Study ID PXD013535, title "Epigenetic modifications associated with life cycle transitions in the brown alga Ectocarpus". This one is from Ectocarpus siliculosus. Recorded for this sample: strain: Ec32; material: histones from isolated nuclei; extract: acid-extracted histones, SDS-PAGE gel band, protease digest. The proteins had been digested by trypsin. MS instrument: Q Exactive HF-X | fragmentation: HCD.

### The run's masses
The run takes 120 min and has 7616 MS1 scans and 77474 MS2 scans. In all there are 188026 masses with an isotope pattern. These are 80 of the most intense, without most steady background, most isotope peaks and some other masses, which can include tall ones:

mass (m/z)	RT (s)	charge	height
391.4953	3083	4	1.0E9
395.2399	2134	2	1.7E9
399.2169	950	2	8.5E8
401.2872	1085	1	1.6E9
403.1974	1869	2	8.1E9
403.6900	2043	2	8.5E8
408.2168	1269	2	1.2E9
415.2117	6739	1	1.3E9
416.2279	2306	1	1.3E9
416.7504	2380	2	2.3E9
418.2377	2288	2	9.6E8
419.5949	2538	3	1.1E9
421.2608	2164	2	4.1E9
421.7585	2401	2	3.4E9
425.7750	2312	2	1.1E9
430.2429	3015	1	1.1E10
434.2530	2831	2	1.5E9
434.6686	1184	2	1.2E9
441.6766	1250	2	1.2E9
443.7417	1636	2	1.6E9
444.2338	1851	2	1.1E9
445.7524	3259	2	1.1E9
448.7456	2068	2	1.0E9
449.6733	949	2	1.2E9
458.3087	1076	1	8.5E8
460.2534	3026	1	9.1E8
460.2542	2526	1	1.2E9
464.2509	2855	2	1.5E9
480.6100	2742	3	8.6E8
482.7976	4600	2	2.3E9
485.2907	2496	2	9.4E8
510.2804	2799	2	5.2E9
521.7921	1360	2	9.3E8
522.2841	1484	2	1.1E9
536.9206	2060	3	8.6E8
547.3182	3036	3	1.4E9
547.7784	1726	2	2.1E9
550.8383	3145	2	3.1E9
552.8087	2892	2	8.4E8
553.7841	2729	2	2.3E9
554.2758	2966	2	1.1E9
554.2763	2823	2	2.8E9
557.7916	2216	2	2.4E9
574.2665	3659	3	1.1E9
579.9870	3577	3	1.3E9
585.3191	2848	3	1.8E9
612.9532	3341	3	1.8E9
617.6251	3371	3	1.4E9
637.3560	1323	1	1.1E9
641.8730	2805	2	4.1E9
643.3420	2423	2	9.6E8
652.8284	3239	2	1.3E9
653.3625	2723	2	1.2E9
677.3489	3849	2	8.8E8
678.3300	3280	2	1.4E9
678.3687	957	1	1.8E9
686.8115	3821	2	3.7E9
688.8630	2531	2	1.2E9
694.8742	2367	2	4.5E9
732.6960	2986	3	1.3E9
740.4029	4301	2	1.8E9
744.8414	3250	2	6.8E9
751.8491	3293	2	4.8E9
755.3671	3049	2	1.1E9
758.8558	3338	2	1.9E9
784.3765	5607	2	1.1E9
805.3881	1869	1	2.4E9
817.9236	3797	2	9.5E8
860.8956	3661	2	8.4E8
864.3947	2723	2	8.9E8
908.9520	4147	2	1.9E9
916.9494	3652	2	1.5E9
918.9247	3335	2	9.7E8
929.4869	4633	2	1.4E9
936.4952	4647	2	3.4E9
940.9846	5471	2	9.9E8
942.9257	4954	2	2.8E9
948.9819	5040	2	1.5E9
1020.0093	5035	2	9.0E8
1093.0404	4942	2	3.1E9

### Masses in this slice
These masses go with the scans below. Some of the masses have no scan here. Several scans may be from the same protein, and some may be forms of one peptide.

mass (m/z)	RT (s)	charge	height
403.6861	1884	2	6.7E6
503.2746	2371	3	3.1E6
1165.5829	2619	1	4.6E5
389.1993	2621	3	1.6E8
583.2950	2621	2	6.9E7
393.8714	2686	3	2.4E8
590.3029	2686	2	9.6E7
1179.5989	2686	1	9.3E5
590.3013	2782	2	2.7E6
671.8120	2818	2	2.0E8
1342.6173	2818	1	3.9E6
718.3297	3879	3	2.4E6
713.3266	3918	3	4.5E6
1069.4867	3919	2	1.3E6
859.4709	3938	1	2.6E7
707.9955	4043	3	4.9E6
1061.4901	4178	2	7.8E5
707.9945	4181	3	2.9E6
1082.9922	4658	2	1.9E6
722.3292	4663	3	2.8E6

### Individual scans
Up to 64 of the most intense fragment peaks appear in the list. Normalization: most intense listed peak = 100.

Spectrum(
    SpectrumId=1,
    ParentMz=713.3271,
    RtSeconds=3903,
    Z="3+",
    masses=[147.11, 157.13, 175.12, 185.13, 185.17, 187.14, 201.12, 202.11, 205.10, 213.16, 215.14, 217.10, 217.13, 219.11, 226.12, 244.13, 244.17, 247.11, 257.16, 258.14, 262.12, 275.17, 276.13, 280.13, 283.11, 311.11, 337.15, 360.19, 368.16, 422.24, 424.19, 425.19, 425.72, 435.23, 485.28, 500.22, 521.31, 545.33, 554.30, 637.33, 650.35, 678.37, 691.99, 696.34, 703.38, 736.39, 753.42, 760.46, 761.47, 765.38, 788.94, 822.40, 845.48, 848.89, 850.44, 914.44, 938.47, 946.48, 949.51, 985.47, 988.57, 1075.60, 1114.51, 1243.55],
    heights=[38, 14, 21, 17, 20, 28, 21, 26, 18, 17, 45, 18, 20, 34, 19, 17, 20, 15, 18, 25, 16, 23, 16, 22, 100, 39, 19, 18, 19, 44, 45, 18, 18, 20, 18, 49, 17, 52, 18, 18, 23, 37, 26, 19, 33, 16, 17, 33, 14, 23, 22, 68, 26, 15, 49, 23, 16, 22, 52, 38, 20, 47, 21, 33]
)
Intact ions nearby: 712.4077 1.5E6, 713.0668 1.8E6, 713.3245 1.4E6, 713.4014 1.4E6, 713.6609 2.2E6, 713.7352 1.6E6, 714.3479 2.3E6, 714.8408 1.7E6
Fragment annotation: [(147.11, "y1"), (275.17, "y2"), (422.24, "y3"), (521.31, "y4"), (650.35, "y5"), (765.38, "y6"), (822.40, "y7"), (985.47, "y8"), (1114.51, "y9"), (1243.55, "y10"), (914.44, "y15++"), (311.11, "b2"), (424.19, "b3"), (257.16, "y2-H2O"), (258.14, "y2-NH3"), (848.89, "y14-H2O++"), (247.11, "b2-CH4SO"), (360.19, "b3-CH4SO"), (283.11, "a2"), (691.99, "p-CH4SO+++")]
Likeliest peptide: M[Oxidation]YIQ[Deamidated]DKVEEYGDEVFQK - 90%

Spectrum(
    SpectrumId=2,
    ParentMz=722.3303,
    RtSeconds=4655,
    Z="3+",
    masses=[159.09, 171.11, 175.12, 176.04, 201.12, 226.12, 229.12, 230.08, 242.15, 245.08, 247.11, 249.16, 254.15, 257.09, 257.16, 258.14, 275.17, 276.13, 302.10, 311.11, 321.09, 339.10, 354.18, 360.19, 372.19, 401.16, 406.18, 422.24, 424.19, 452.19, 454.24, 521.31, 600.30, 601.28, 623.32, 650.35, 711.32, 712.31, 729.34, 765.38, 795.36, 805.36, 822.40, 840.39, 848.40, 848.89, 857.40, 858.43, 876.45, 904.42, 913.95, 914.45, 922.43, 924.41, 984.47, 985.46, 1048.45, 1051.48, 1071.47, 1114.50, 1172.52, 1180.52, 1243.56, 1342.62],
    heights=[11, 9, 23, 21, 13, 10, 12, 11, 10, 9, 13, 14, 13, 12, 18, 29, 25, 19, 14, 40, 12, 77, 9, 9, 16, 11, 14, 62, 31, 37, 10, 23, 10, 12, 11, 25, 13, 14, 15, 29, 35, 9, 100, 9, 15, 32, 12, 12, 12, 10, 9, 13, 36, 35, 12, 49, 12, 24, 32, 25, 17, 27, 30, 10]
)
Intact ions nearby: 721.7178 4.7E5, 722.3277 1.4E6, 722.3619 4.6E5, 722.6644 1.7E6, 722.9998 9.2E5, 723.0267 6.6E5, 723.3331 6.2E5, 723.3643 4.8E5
Relative to scan 1, the neutral mass is about 27.01 Da heavier. Recurring here: scan 1's y3, y4, y5, y6, y7, y8, y9 and y10.
Fragment annotation: [(275.17, "y2"), (422.24, "y3"), (521.31, "y4"), (650.35, "y5"), (765.38, "y6"), (822.40, "y7"), (985.46, "y8"), (1114.50, "y9"), (1243.56, "y10"), (1342.62, "y11"), (857.40, "y14++"), (913.95, "y15++"), (176.04, "b1"), (339.10, "b2"), (452.19, "b3"), (922.43, "b7"), (1051.48, "b8"), (1180.52, "b9"), (257.16, "y2-H2O"), (258.14, "y2-NH3"), (848.40, "y14-H2O++"), (848.89, "y14-NH3++"), (321.09, "b2-H2O"), (805.36, "b6-H2O"), (904.42, "b7-H2O"), (311.11, "a2"), (424.19, "a3"), (201.12, "int. VE-CO"), (229.12, "int. VE"), (242.15, "int. IQ"), (245.08, "int. DE"), (276.13, "int. FQ"), (302.10, "int. GDE"), (372.19, "int. QDK"), (401.16, "int. GDEV"), (914.45, "y15++ M+1")]
Likeliest peptide: [Formyl]-M[Oxidation]YIQDKVEEYGDEVFQK - 90%

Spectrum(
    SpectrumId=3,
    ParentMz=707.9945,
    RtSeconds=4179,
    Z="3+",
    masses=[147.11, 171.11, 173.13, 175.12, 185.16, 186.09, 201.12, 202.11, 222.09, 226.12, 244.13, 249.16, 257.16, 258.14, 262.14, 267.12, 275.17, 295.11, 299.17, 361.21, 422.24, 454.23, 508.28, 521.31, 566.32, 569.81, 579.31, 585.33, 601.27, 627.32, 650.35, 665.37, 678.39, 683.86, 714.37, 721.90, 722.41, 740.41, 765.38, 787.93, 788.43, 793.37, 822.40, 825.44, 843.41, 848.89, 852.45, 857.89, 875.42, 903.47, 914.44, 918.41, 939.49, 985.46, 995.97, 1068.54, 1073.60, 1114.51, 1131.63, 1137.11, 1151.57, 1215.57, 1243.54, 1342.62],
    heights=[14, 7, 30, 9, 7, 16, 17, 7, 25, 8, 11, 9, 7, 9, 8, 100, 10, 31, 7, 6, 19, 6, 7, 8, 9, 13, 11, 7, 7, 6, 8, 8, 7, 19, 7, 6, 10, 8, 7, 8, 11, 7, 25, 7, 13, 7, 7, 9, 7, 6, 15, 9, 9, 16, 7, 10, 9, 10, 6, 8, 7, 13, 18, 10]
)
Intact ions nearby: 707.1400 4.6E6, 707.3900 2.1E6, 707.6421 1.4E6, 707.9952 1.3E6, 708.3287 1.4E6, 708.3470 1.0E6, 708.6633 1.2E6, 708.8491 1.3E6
Relative to scan 1, the neutral mass is about 16.00 Da lighter. The peaks in common include that scan's y4, y5, y6, y7, y8, y9, y10 and y15++. Moved by the same mass: scan 1's b2 to 295.11.
Fragment annotation: [(147.11, "y1"), (275.17, "y2"), (422.24, "y3"), (521.31, "y4"), (650.35, "y5"), (765.38, "y6"), (822.40, "y7"), (985.46, "y8"), (1114.51, "y9"), (1243.54, "y10"), (1342.62, "y11"), (793.37, "y13++"), (857.89, "y14++"), (914.44, "y15++"), (995.97, "y16++"), (295.11, "b2"), (257.16, "y2-H2O"), (258.14, "y2-NH3"), (848.89, "y14-H2O++"), (267.12, "a2"), (244.13, "int. DK")]
Likeliest peptide: MYIQ[Deamidated]DKVEEYGDEVFQK - 99%

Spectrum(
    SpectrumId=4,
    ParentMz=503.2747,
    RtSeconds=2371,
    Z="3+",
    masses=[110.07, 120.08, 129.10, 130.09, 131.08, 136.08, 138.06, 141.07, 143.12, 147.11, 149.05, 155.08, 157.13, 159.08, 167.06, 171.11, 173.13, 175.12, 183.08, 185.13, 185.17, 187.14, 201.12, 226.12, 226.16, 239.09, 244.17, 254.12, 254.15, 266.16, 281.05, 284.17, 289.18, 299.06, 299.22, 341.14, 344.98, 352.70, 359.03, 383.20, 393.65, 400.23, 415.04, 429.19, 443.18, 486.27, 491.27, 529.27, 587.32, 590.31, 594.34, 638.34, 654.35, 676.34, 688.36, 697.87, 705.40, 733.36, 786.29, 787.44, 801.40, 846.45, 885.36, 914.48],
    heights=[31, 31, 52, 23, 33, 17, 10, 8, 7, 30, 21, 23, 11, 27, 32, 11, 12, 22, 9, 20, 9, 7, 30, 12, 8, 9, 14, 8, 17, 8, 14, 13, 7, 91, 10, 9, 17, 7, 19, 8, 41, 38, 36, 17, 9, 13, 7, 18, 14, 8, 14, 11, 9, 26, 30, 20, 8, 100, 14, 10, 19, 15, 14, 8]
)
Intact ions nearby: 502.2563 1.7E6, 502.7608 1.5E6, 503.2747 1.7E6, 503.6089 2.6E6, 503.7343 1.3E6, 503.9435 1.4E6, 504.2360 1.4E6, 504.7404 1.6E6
Fragment annotation: [(147.11, "y1"), (491.27, "y4"), (638.34, "y5"), (801.40, "y6"), (914.48, "y7"), (590.31, "y10++"), (654.35, "y11++"), (697.87, "y12++"), (201.12, "b2"), (594.34, "b6"), (129.10, "y1-H2O"), (130.09, "y1-NH3"), (173.13, "a2"), (110.07, "imm(H)"), (120.08, "imm(F)"), (136.08, "imm(Y)")]
Likeliest peptide: LSKGAHIYFC[Propionamide]GLK - 70%; or anything else - 30%

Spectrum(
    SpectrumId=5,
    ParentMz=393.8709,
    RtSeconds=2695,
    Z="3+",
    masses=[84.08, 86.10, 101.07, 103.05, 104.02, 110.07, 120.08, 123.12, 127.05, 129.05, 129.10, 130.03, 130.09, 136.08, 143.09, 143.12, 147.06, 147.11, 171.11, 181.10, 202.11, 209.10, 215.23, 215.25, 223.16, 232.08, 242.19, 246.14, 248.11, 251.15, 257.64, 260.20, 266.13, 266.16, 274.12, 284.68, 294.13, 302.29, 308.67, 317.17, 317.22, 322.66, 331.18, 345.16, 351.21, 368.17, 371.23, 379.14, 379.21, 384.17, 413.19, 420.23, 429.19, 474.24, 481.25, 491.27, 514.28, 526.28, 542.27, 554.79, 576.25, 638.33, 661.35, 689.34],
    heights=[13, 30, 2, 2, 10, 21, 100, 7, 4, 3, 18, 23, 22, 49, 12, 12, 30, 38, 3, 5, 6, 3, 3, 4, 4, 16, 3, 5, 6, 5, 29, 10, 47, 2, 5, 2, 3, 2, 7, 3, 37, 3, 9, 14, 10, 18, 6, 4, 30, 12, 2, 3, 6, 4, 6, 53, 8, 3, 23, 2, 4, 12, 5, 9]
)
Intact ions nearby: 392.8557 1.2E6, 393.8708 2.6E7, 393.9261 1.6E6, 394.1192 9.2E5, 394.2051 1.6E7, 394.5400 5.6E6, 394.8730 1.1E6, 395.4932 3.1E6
Fragment annotation: [(147.11, "y1"), (260.20, "y2"), (317.22, "y3"), (491.27, "y4"), (246.14, "y4++"), (638.33, "y5"), (526.28, "y8++"), (266.13, "b3"), (379.21, "b4"), (542.27, "b5"), (689.34, "b6"), (129.10, "y1-H2O"), (130.09, "y1-NH3"), (242.19, "y2-H2O"), (474.24, "y4-NH3"), (248.11, "b3-H2O"), (101.07, "a2"), (351.21, "a4"), (514.28, "a5"), (661.35, "a6"), (143.12, "int. GL-CO"), (171.11, "int. GL"), (209.10, "int. AH"), (223.16, "int. HI-CO"), (232.08, "int. C[Propionamide]G"), (251.15, "int. HI"), (345.16, "int. C[Propionamide]GL"), (379.14, "int. FC[Propionamide]G"), (84.08, "imm(K-NH3)"), (86.10, "imm(L/I)"), (110.07, "imm(H)"), (120.08, "imm(F)"), (136.08, "imm(Y)")]
Likeliest peptide: GAHIYFC[Propionamide]GLK - 90%

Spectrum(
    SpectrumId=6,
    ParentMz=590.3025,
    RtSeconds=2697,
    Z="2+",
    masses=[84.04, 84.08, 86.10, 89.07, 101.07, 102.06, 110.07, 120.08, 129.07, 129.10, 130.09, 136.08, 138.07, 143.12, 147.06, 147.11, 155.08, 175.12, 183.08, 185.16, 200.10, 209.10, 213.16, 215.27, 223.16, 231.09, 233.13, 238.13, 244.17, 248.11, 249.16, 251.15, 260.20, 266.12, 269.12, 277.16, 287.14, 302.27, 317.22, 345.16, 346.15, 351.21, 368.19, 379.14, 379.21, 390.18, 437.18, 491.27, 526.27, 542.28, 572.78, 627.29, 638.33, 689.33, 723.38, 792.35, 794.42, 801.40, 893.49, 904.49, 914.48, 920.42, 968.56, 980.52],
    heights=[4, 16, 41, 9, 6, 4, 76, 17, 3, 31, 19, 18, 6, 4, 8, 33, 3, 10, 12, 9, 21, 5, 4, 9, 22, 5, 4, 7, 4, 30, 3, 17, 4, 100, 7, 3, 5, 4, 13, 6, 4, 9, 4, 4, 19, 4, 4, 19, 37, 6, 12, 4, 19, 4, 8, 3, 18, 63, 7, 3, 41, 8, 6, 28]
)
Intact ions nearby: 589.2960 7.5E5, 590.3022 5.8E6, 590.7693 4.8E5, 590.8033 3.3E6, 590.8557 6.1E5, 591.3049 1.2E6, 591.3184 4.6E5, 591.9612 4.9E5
The same neutral mass as scan 5, in a different charge state and at about the same time. Shared peaks include that scan's b3, b4, y1, y2, y3, y4, y5 and y8++.
Fragment annotation: [(147.11, "y1"), (260.20, "y2"), (317.22, "y3"), (491.27, "y4"), (638.33, "y5"), (801.40, "y6"), (914.48, "y7"), (526.27, "y8++"), (129.07, "b2"), (266.12, "b3"), (379.21, "b4"), (920.42, "b8"), (129.10, "y1-H2O"), (130.09, "y1-NH3"), (248.11, "b3-H2O"), (101.07, "a2"), (238.13, "a3"), (351.21, "a4"), (209.10, "int. AH"), (223.16, "int. HI-CO"), (249.16, "int. IY-CO"), (251.15, "int. HI"), (277.16, "int. IY"), (345.16, "int. C[Propionamide]GL"), (379.14, "int. FC[Propionamide]G"), (84.08, "imm(K-NH3)"), (86.10, "imm(L/I)"), (110.07, "imm(H)"), (120.08, "imm(F)"), (136.08, "imm(Y)")]
Likeliest peptide: GAHIYFC[Propionamide]GLK - 75%; or anything else - 25%

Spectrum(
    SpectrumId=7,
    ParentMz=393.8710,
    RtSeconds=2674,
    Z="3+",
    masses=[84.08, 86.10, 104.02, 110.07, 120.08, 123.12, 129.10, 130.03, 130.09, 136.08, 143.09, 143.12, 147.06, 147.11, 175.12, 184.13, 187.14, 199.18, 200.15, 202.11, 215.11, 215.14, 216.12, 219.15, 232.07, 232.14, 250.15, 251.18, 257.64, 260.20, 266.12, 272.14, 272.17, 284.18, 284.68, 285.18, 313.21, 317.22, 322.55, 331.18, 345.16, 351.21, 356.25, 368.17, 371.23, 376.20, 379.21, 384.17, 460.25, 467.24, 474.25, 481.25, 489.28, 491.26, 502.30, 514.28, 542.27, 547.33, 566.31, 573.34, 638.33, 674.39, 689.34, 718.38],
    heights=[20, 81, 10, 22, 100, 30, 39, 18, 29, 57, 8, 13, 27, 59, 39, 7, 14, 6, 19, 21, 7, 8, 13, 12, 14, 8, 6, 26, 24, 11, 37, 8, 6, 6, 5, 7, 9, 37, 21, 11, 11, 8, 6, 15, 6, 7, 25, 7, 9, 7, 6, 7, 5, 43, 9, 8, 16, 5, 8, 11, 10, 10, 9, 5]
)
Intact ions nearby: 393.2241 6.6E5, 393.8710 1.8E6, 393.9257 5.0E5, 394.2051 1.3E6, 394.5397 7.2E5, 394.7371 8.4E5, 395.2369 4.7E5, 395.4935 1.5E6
Same precursor as scan 5 and at about the same time. Shared peaks include scan 5's b4, b5, b6, y1, y2, y3, y4 and y5.
Fragment annotation: [(147.11, "y1"), (260.20, "y2"), (317.22, "y3"), (491.26, "y4"), (638.33, "y5"), (266.12, "b3"), (379.21, "b4"), (542.27, "b5"), (689.34, "b6"), (129.10, "y1-H2O"), (130.09, "y1-NH3"), (351.21, "a4"), (514.28, "a5"), (232.07, "int. C[Propionamide]G"), (345.16, "int. C[Propionamide]GL"), (84.08, "imm(K-NH3)"), (86.10, "imm(L/I)"), (110.07, "imm(H)"), (120.08, "imm(F)"), (136.08, "imm(Y)")]
Likeliest peptide: GAHIYFC[Propionamide]GLK - 90%

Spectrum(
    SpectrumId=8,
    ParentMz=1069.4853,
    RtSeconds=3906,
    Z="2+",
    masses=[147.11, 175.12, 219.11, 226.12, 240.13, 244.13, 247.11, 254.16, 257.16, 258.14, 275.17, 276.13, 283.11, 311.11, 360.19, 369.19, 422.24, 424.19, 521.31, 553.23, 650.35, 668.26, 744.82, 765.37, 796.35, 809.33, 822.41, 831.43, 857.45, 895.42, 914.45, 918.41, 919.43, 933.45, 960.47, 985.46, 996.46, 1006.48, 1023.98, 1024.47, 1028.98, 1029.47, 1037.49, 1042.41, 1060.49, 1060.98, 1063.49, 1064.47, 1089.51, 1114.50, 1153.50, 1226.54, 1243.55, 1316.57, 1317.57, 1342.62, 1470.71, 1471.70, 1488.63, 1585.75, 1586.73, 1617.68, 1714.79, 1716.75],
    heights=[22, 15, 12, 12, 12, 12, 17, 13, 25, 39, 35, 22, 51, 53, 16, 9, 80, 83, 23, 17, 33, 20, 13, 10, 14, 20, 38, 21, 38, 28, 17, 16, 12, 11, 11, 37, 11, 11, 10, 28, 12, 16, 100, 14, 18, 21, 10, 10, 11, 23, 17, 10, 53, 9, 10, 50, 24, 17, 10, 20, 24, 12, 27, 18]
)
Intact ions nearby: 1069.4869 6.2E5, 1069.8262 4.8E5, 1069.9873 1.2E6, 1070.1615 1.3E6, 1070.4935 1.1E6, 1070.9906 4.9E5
The same neutral mass as scan 1, in a different charge state and at about the same time. Shared peaks include that scan's y4, y5, y6, y7, y8, y9, y10 and y15++.
Fragment annotation: [(147.11, "y1"), (275.17, "y2"), (422.24, "y3"), (521.31, "y4"), (650.35, "y5"), (765.37, "y6"), (822.41, "y7"), (985.46, "y8"), (1114.50, "y9"), (1243.55, "y10"), (1342.62, "y11"), (1470.71, "y12"), (1585.75, "y13"), (1714.79, "y14"), (914.45, "y15++"), (311.11, "b2"), (424.19, "b3"), (553.23, "b4"), (668.26, "b5"), (796.35, "b6"), (895.42, "b7"), (1024.47, "b8"), (1153.50, "b9"), (1316.57, "b10"), (1488.63, "b12"), (744.82, "b12++"), (1617.68, "b13"), (809.33, "b13++"), (1716.75, "b14"), (257.16, "y2-H2O"), (258.14, "y2-NH3"), (1226.54, "y10-NH3"), (247.11, "b2-CH4SO"), (360.19, "b3-CH4SO"), (831.43, "b7-CH4SO"), (960.47, "b8-CH4SO"), (1089.51, "b9-CH4SO"), (283.11, "a2"), (1037.49, "p-CH4SO++"), (1060.49, "p-H2O++"), (1060.98, "p-NH3++"), (244.13, "int. DK"), (276.13, "int. FQ"), (1317.57, "b10 M+1")]
Likeliest peptide: M[Oxidation]YIQ[Deamidated]DKVEEYGDEVFQK - 99%

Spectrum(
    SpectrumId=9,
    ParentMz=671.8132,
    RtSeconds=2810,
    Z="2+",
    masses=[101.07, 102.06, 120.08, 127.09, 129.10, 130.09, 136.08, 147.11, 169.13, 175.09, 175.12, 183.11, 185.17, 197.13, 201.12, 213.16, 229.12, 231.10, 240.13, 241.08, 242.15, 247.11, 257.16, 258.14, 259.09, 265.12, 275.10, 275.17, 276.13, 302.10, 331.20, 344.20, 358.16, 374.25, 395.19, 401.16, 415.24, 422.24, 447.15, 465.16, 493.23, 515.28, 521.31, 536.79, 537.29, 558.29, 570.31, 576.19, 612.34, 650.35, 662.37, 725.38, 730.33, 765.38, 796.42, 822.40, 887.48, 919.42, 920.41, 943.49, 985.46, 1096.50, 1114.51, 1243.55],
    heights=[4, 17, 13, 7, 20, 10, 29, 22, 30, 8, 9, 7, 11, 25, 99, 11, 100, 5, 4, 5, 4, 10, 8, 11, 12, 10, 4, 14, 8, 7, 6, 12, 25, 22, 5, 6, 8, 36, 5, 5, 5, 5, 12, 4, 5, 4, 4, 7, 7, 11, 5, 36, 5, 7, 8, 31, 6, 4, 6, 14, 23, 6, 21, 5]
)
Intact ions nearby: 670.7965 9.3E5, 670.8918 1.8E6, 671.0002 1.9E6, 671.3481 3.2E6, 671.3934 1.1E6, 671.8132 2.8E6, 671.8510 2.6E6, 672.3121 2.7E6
Against scan 3, this peptide measures about 779.35 Da lighter. Recurring here: scan 3's y3, y4, y5, y6, y7, y8, y9 and y10.
Fragment annotation: [(147.11, "y1"), (275.17, "y2"), (422.24, "y3"), (521.31, "y4"), (650.35, "y5"), (765.38, "y6"), (822.40, "y7"), (985.46, "y8"), (493.23, "y8++"), (1114.51, "y9"), (1243.55, "y10"), (229.12, "b2"), (358.16, "b3"), (129.10, "y1-H2O"), (130.09, "y1-NH3"), (257.16, "y2-H2O"), (258.14, "y2-NH3"), (1096.50, "y9-H2O"), (201.12, "a2"), (231.10, "int. EE-CO"), (241.08, "int. EE-H2O"), (259.09, "int. EE"), (276.13, "int. FQ"), (302.10, "int. GDE"), (401.16, "int. GDEV"), (465.16, "int. EYGD"), (101.07, "imm(Q)"), (102.06, "imm(E)"), (120.08, "imm(F)"), (136.08, "imm(Y)")]
Likeliest peptide: VEEYGDEVFQK - 99%

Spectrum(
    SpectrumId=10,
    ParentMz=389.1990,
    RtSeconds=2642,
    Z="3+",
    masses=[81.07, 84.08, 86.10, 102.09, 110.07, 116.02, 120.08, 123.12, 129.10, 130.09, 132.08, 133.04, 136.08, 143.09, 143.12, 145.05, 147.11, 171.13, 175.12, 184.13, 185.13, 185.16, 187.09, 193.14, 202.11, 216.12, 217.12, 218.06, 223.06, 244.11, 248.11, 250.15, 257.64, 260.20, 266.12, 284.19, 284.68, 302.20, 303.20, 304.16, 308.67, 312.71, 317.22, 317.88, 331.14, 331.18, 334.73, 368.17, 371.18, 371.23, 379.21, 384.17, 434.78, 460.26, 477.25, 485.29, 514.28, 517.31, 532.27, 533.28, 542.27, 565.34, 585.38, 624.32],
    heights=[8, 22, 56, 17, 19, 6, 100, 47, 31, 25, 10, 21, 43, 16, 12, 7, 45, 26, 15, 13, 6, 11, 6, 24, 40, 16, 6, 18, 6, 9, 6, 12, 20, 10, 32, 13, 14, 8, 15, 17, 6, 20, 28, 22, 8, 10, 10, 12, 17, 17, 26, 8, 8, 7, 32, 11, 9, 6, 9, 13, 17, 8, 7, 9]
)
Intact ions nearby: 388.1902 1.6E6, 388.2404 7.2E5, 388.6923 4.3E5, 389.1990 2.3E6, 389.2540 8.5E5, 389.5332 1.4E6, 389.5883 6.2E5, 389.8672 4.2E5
Relative to scan 5, the neutral mass is about 14.02 Da lighter. Shared peaks include scan 5's b3, b4, b5, y1, y2 and y3. Moved by the same mass: that scan's y4 to 477.25, y5 to 624.32.
Fragment annotation: [(147.11, "y1"), (260.20, "y2"), (317.22, "y3"), (477.25, "y4"), (624.32, "y5"), (266.12, "b3"), (379.21, "b4"), (542.27, "b5"), (129.10, "y1-H2O"), (130.09, "y1-NH3"), (248.11, "b3-H2O"), (514.28, "a5"), (84.08, "imm(K-NH3)"), (86.10, "imm(L/I)"), (110.07, "imm(H)"), (120.08, "imm(F)"), (133.04, "imm(C(cam))"), (136.08, "imm(Y)")]
Likeliest peptide: GAHIYFC[Carbamidomethyl]GLK - 99%

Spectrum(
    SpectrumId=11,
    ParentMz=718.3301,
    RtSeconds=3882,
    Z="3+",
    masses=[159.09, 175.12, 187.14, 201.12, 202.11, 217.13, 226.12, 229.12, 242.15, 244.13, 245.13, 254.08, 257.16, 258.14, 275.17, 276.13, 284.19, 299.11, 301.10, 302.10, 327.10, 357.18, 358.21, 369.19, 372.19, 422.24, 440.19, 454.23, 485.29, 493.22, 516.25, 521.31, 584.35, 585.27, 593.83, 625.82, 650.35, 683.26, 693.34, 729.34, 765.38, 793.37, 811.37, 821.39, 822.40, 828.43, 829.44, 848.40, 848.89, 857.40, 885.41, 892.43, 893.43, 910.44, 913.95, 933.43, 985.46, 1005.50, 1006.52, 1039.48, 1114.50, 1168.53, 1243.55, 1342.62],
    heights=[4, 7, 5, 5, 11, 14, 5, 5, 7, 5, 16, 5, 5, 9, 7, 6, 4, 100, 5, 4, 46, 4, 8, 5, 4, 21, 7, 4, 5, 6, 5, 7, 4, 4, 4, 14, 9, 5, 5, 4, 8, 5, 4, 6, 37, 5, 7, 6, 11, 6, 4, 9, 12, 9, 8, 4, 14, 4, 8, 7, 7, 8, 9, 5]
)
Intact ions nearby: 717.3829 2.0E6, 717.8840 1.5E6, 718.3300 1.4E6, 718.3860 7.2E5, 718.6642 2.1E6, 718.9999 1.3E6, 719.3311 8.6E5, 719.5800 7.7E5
Against scan 3, the neutral mass is about 31.01 Da heavier. The peaks in common include that scan's y5, y6, y7, y8, y9, y10, y11 and y13++.
Fragment annotation: [(275.17, "y2"), (422.24, "y3"), (521.31, "y4"), (650.35, "y5"), (765.38, "y6"), (822.40, "y7"), (985.46, "y8"), (1114.50, "y9"), (1243.55, "y10"), (1342.62, "y11"), (793.37, "y13++"), (857.40, "y14++"), (913.95, "y15++"), (327.10, "b2"), (440.19, "b3"), (811.37, "b6"), (910.44, "b7"), (1039.48, "b8"), (1168.53, "b9"), (257.16, "y2-H2O"), (258.14, "y2-NH3"), (848.40, "y14-H2O++"), (848.89, "y14-NH3++"), (892.43, "b7-H2O"), (299.11, "a2"), (201.12, "int. VE-CO"), (229.12, "int. VE"), (242.15, "int. IQ"), (244.13, "int. DK"), (276.13, "int. FQ"), (302.10, "int. GDE"), (357.18, "int. IQD"), (372.19, "int. QDK")]
Likeliest peptide: M[Dioxidation]YIQDKVEEYGDEVFQK - 90%

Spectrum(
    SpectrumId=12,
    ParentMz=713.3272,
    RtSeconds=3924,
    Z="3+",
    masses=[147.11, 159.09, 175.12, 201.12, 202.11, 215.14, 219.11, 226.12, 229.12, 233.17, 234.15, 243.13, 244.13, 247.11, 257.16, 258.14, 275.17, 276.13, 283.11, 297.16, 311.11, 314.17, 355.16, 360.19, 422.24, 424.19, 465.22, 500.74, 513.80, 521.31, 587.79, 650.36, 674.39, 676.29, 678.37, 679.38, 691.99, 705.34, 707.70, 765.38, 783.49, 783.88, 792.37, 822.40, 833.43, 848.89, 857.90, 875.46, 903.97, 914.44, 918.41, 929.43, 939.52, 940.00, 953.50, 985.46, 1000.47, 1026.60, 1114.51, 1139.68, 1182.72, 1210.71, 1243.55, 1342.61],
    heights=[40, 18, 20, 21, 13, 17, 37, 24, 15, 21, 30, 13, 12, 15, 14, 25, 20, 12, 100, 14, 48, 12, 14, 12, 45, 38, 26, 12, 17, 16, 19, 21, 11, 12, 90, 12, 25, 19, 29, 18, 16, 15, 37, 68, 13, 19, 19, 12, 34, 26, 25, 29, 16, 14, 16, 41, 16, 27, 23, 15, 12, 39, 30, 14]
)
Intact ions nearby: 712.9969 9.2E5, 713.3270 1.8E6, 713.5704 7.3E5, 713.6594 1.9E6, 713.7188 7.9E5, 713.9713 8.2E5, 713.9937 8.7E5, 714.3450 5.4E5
The same precursor as scan 1 and at about the same time. Recurring here: scan 1's y3, y5, y6, y7, y8, y9, y10 and y15++.
Fragment annotation: [(147.11, "y1"), (275.17, "y2"), (422.24, "y3"), (650.36, "y5"), (765.38, "y6"), (822.40, "y7"), (985.46, "y8"), (1114.51, "y9"), (1243.55, "y10"), (1342.61, "y11"), (857.90, "y14++"), (914.44, "y15++"), (311.11, "b2"), (424.19, "b3"), (257.16, "y2-H2O"), (258.14, "y2-NH3"), (848.89, "y14-H2O++"), (247.11, "b2-CH4SO"), (360.19, "b3-CH4SO"), (283.11, "a2"), (691.99, "p-CH4SO+++")]
Likeliest peptide: M[Oxidation]YIQ[Deamidated]DKVEEYGDEVFQK - 95%

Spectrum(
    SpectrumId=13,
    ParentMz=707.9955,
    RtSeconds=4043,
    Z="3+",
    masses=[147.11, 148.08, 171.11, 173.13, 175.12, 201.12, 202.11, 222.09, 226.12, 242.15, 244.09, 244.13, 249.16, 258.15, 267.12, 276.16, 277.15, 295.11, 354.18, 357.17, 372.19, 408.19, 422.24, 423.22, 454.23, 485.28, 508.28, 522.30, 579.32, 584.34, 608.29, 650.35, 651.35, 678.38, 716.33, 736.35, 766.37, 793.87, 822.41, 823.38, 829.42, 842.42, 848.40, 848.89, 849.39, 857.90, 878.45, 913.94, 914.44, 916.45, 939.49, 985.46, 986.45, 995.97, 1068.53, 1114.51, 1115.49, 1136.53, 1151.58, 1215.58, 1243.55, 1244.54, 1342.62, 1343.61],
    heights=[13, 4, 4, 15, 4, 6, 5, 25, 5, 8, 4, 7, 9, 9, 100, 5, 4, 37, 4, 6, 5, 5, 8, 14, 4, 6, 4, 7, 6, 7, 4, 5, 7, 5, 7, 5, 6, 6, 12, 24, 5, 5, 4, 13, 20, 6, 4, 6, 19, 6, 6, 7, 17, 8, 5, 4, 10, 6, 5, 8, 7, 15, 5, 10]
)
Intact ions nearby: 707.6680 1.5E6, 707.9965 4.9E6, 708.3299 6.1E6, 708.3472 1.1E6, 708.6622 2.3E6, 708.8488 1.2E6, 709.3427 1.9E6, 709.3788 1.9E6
The same precursor as scan 3, but 2 min earlier. A modification may sit on another residue here, which would move the fragments between the two sites. Shared peaks include scan 3's b2, y1, y14++, y15++ and y16++.
Fragment annotation: [(147.11, "y1"), (276.16, "y2"), (423.22, "y3"), (522.30, "y4"), (766.37, "y6"), (823.38, "y7"), (986.45, "y8"), (1115.49, "y9"), (1244.54, "y10"), (1343.61, "y11"), (736.35, "y12++"), (793.87, "y13++"), (857.90, "y14++"), (914.44, "y15++"), (995.97, "y16++"), (295.11, "b2"), (408.19, "b3"), (878.45, "b7"), (1136.53, "b9"), (258.15, "y2-H2O"), (848.89, "y14-H2O++"), (849.39, "y14-NH3++"), (267.12, "a2"), (242.15, "int. IQ"), (244.09, "int. QD"), (244.13, "int. DK"), (249.16, "int. YI-CO"), (277.15, "int. YI"), (372.19, "int. QDK")]
Likeliest peptide: MYIQDKVEEYGDEVFQ[Deamidated]K - 99%

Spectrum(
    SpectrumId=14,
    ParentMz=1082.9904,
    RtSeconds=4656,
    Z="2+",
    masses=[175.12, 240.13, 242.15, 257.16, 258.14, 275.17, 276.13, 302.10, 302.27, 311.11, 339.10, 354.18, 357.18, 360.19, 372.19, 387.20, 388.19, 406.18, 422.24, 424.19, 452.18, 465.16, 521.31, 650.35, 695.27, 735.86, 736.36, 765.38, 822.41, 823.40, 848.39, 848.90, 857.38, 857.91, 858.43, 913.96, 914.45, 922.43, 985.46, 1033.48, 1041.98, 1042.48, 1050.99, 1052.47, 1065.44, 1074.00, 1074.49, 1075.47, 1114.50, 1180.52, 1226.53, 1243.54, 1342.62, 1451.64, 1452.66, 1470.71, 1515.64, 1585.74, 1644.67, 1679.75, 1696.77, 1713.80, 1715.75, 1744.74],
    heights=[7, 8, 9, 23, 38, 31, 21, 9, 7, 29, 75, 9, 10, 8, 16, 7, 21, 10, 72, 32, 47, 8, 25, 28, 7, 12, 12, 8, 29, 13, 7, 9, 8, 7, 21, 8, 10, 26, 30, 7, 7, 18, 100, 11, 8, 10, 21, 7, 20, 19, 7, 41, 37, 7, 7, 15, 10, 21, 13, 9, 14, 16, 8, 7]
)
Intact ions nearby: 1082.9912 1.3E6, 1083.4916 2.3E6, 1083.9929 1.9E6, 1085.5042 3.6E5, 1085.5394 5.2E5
Same neutral mass as scan 2, at another charge and at about the same time. Recurring here: that scan's y4, y5, y6, y7, y8, y9, y10 and y11.
Fragment annotation: [(275.17, "y2"), (422.24, "y3"), (521.31, "y4"), (650.35, "y5"), (765.38, "y6"), (822.41, "y7"), (985.46, "y8"), (1114.50, "y9"), (1243.54, "y10"), (1342.62, "y11"), (1470.71, "y12"), (735.86, "y12++"), (1585.74, "y13"), (1713.80, "y14"), (339.10, "b2"), (452.18, "b3"), (695.27, "b5"), (922.43, "b7"), (1180.52, "b9"), (1515.64, "b12"), (1644.67, "b13"), (257.16, "y2-H2O"), (258.14, "y2-NH3"), (1226.53, "y10-NH3"), (1696.77, "y14-NH3"), (848.39, "y14-H2O++"), (848.90, "y14-NH3++"), (388.19, "b3-CH4SO"), (1679.75, "b14-CH4SO"), (311.11, "a2"), (424.19, "a3"), (1050.99, "p-CH4SO++"), (242.15, "int. IQ"), (276.13, "int. FQ"), (302.10, "int. GDE"), (357.18, "int. IQD"), (372.19, "int. QDK"), (465.16, "int. EYGD"), (736.36, "y12++ M+1")]
Likeliest peptide: [Formyl]-M[Oxidation]YIQDKVEEYGDEVFQK - 85%; or anything else - 15%

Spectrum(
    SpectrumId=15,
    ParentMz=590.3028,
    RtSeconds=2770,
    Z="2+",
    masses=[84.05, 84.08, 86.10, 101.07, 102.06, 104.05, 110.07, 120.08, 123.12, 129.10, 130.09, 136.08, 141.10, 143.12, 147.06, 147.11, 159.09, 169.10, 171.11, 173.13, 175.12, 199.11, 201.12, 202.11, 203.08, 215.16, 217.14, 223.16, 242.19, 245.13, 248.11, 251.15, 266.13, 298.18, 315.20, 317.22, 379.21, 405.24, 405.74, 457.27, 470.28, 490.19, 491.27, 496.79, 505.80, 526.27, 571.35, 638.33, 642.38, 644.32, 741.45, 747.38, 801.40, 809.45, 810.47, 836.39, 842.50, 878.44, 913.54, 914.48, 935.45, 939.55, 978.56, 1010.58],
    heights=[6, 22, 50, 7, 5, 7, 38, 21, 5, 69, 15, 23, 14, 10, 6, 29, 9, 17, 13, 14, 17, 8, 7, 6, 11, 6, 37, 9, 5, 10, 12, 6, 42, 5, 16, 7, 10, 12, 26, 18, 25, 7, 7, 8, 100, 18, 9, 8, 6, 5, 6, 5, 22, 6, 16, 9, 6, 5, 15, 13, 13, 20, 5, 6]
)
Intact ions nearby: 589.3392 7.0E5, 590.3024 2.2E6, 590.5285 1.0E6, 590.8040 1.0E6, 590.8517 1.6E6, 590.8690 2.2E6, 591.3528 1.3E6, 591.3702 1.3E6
Same neutral mass as scan 7, at another charge, but 2 min later. Recurring here: scan 7's b3, b4, y1, y3, y4 and y5.
Fragment annotation: [(147.11, "y1"), (317.22, "y3"), (491.27, "y4"), (638.33, "y5"), (801.40, "y6"), (914.48, "y7"), (526.27, "y8++"), (266.13, "b3"), (379.21, "b4"), (129.10, "y1-H2O"), (130.09, "y1-NH3"), (242.19, "y2-H2O"), (248.11, "b3-H2O"), (101.07, "a2"), (84.08, "imm(K-NH3)"), (86.10, "imm(L/I)"), (110.07, "imm(H)"), (120.08, "imm(F)"), (136.08, "imm(Y)")]
Likeliest peptide: GAHIYFC[Propionamide]GLK - 90%

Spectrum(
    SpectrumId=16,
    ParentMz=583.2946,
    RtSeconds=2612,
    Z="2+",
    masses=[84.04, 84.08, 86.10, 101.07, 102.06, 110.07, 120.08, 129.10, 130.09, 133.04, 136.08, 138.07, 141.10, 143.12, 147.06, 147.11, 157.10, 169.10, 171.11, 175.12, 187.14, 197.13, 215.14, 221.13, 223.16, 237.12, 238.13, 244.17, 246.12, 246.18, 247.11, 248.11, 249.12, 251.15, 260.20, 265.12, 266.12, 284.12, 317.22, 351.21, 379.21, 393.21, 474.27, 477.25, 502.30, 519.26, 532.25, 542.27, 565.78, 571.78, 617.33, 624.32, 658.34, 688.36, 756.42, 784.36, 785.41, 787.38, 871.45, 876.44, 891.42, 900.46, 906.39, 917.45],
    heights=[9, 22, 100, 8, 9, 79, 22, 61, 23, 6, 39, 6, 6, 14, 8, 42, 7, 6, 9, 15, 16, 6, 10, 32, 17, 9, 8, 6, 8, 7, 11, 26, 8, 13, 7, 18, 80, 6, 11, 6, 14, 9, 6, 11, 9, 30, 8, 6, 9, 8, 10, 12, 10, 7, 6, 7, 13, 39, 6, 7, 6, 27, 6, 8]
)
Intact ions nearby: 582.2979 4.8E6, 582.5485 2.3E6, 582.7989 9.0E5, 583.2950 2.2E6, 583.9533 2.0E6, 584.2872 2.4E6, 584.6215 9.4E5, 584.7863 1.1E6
Same neutral mass as scan 10, in a different charge state. Shared peaks include that scan's b3, b4, b5, y1, y2, y3, y4 and y5.
Fragment annotation: [(147.11, "y1"), (260.20, "y2"), (317.22, "y3"), (477.25, "y4"), (624.32, "y5"), (787.38, "y6"), (900.46, "y7"), (519.26, "y8++"), (266.12, "b3"), (379.21, "b4"), (542.27, "b5"), (906.39, "b8"), (129.10, "y1-H2O"), (130.09, "y1-NH3"), (248.11, "b3-H2O"), (101.07, "a2"), (238.13, "a3"), (351.21, "a4"), (143.12, "int. GL-CO"), (171.11, "int. GL"), (223.16, "int. HI-CO"), (251.15, "int. HI"), (84.08, "imm(K-NH3)"), (86.10, "imm(L/I)"), (110.07, "imm(H)"), (120.08, "imm(F)"), (133.04, "imm(C(cam))"), (136.08, "imm(Y)")]
Likeliest peptide: GAHIYFC[Carbamidomethyl]GLK - 99%
Probably co-isolated: EYITTHGYPADGANLK, charge 3, m/z 583.95; its peaks: y5 502.30, y6 617.33, y7 688.36, y8 785.41

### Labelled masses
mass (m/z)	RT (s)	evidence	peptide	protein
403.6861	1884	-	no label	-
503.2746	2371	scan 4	LSKGAHIYFC[Propionamide]GLK (uncertain)	ferredoxin--NADP(+) reductase (D8LCX8), if the peptide is right
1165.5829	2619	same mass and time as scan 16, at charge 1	GAHIYFC[Carbamidomethyl]GLK	ferredoxin--NADP(+) reductase (D8LCX8)
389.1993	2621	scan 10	GAHIYFC[Carbamidomethyl]GLK	ferredoxin--NADP(+) reductase (D8LCX8)
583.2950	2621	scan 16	GAHIYFC[Carbamidomethyl]GLK	ferredoxin--NADP(+) reductase (D8LCX8)
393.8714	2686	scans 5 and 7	GAHIYFC[Propionamide]GLK	ferredoxin--NADP(+) reductase (D8LCX8)
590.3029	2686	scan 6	GAHIYFC[Propionamide]GLK (uncertain)	ferredoxin--NADP(+) reductase (D8LCX8), if the peptide is right
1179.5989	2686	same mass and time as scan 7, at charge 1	GAHIYFC[Propionamide]GLK	ferredoxin--NADP(+) reductase (D8LCX8)
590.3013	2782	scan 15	GAHIYFC[Propionamide]GLK	ferredoxin--NADP(+) reductase (D8LCX8)
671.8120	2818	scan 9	VEEYGDEVFQK	ferredoxin--NADP(+) reductase (D8LCX8)
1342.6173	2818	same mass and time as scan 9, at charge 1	VEEYGDEVFQK	ferredoxin--NADP(+) reductase (D8LCX8)
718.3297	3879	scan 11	M[Dioxidation]YIQDKVEEYGDEVFQK	ferredoxin--NADP(+) reductase (D8LCX8)
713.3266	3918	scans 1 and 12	M[Oxidation]YIQ[Deamidated]DKVEEYGDEVFQK	ferredoxin--NADP(+) reductase (D8LCX8)
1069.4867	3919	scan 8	M[Oxidation]YIQ[Deamidated]DKVEEYGDEVFQK	ferredoxin--NADP(+) reductase (D8LCX8)
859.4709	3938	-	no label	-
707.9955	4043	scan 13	MYIQDKVEEYGDEVFQ[Deamidated]K	ferredoxin--NADP(+) reductase (D8LCX8)
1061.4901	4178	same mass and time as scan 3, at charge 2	MYIQ[Deamidated]DKVEEYGDEVFQK	ferredoxin--NADP(+) reductase (D8LCX8)
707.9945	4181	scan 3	MYIQ[Deamidated]DKVEEYGDEVFQK	ferredoxin--NADP(+) reductase (D8LCX8)
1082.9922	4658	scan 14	[Formyl]-M[Oxidation]YIQDKVEEYGDEVFQK	ferredoxin--NADP(+) reductase (D8LCX8)
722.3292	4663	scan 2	[Formyl]-M[Oxidation]YIQDKVEEYGDEVFQK	ferredoxin--NADP(+) reductase (D8LCX8)

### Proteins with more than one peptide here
- Scans 1, 2, 3, 5, 7, 8, 9, 10, 11, 12, 13, 14, 15 and 16: 3 peptides of ferredoxin--NADP(+) reductase (Esi_0112_0005, D8LCX8). These scans cover residues 317-333 and 337-346 of its 414 residues. Scans 4 and 6 may belong here too.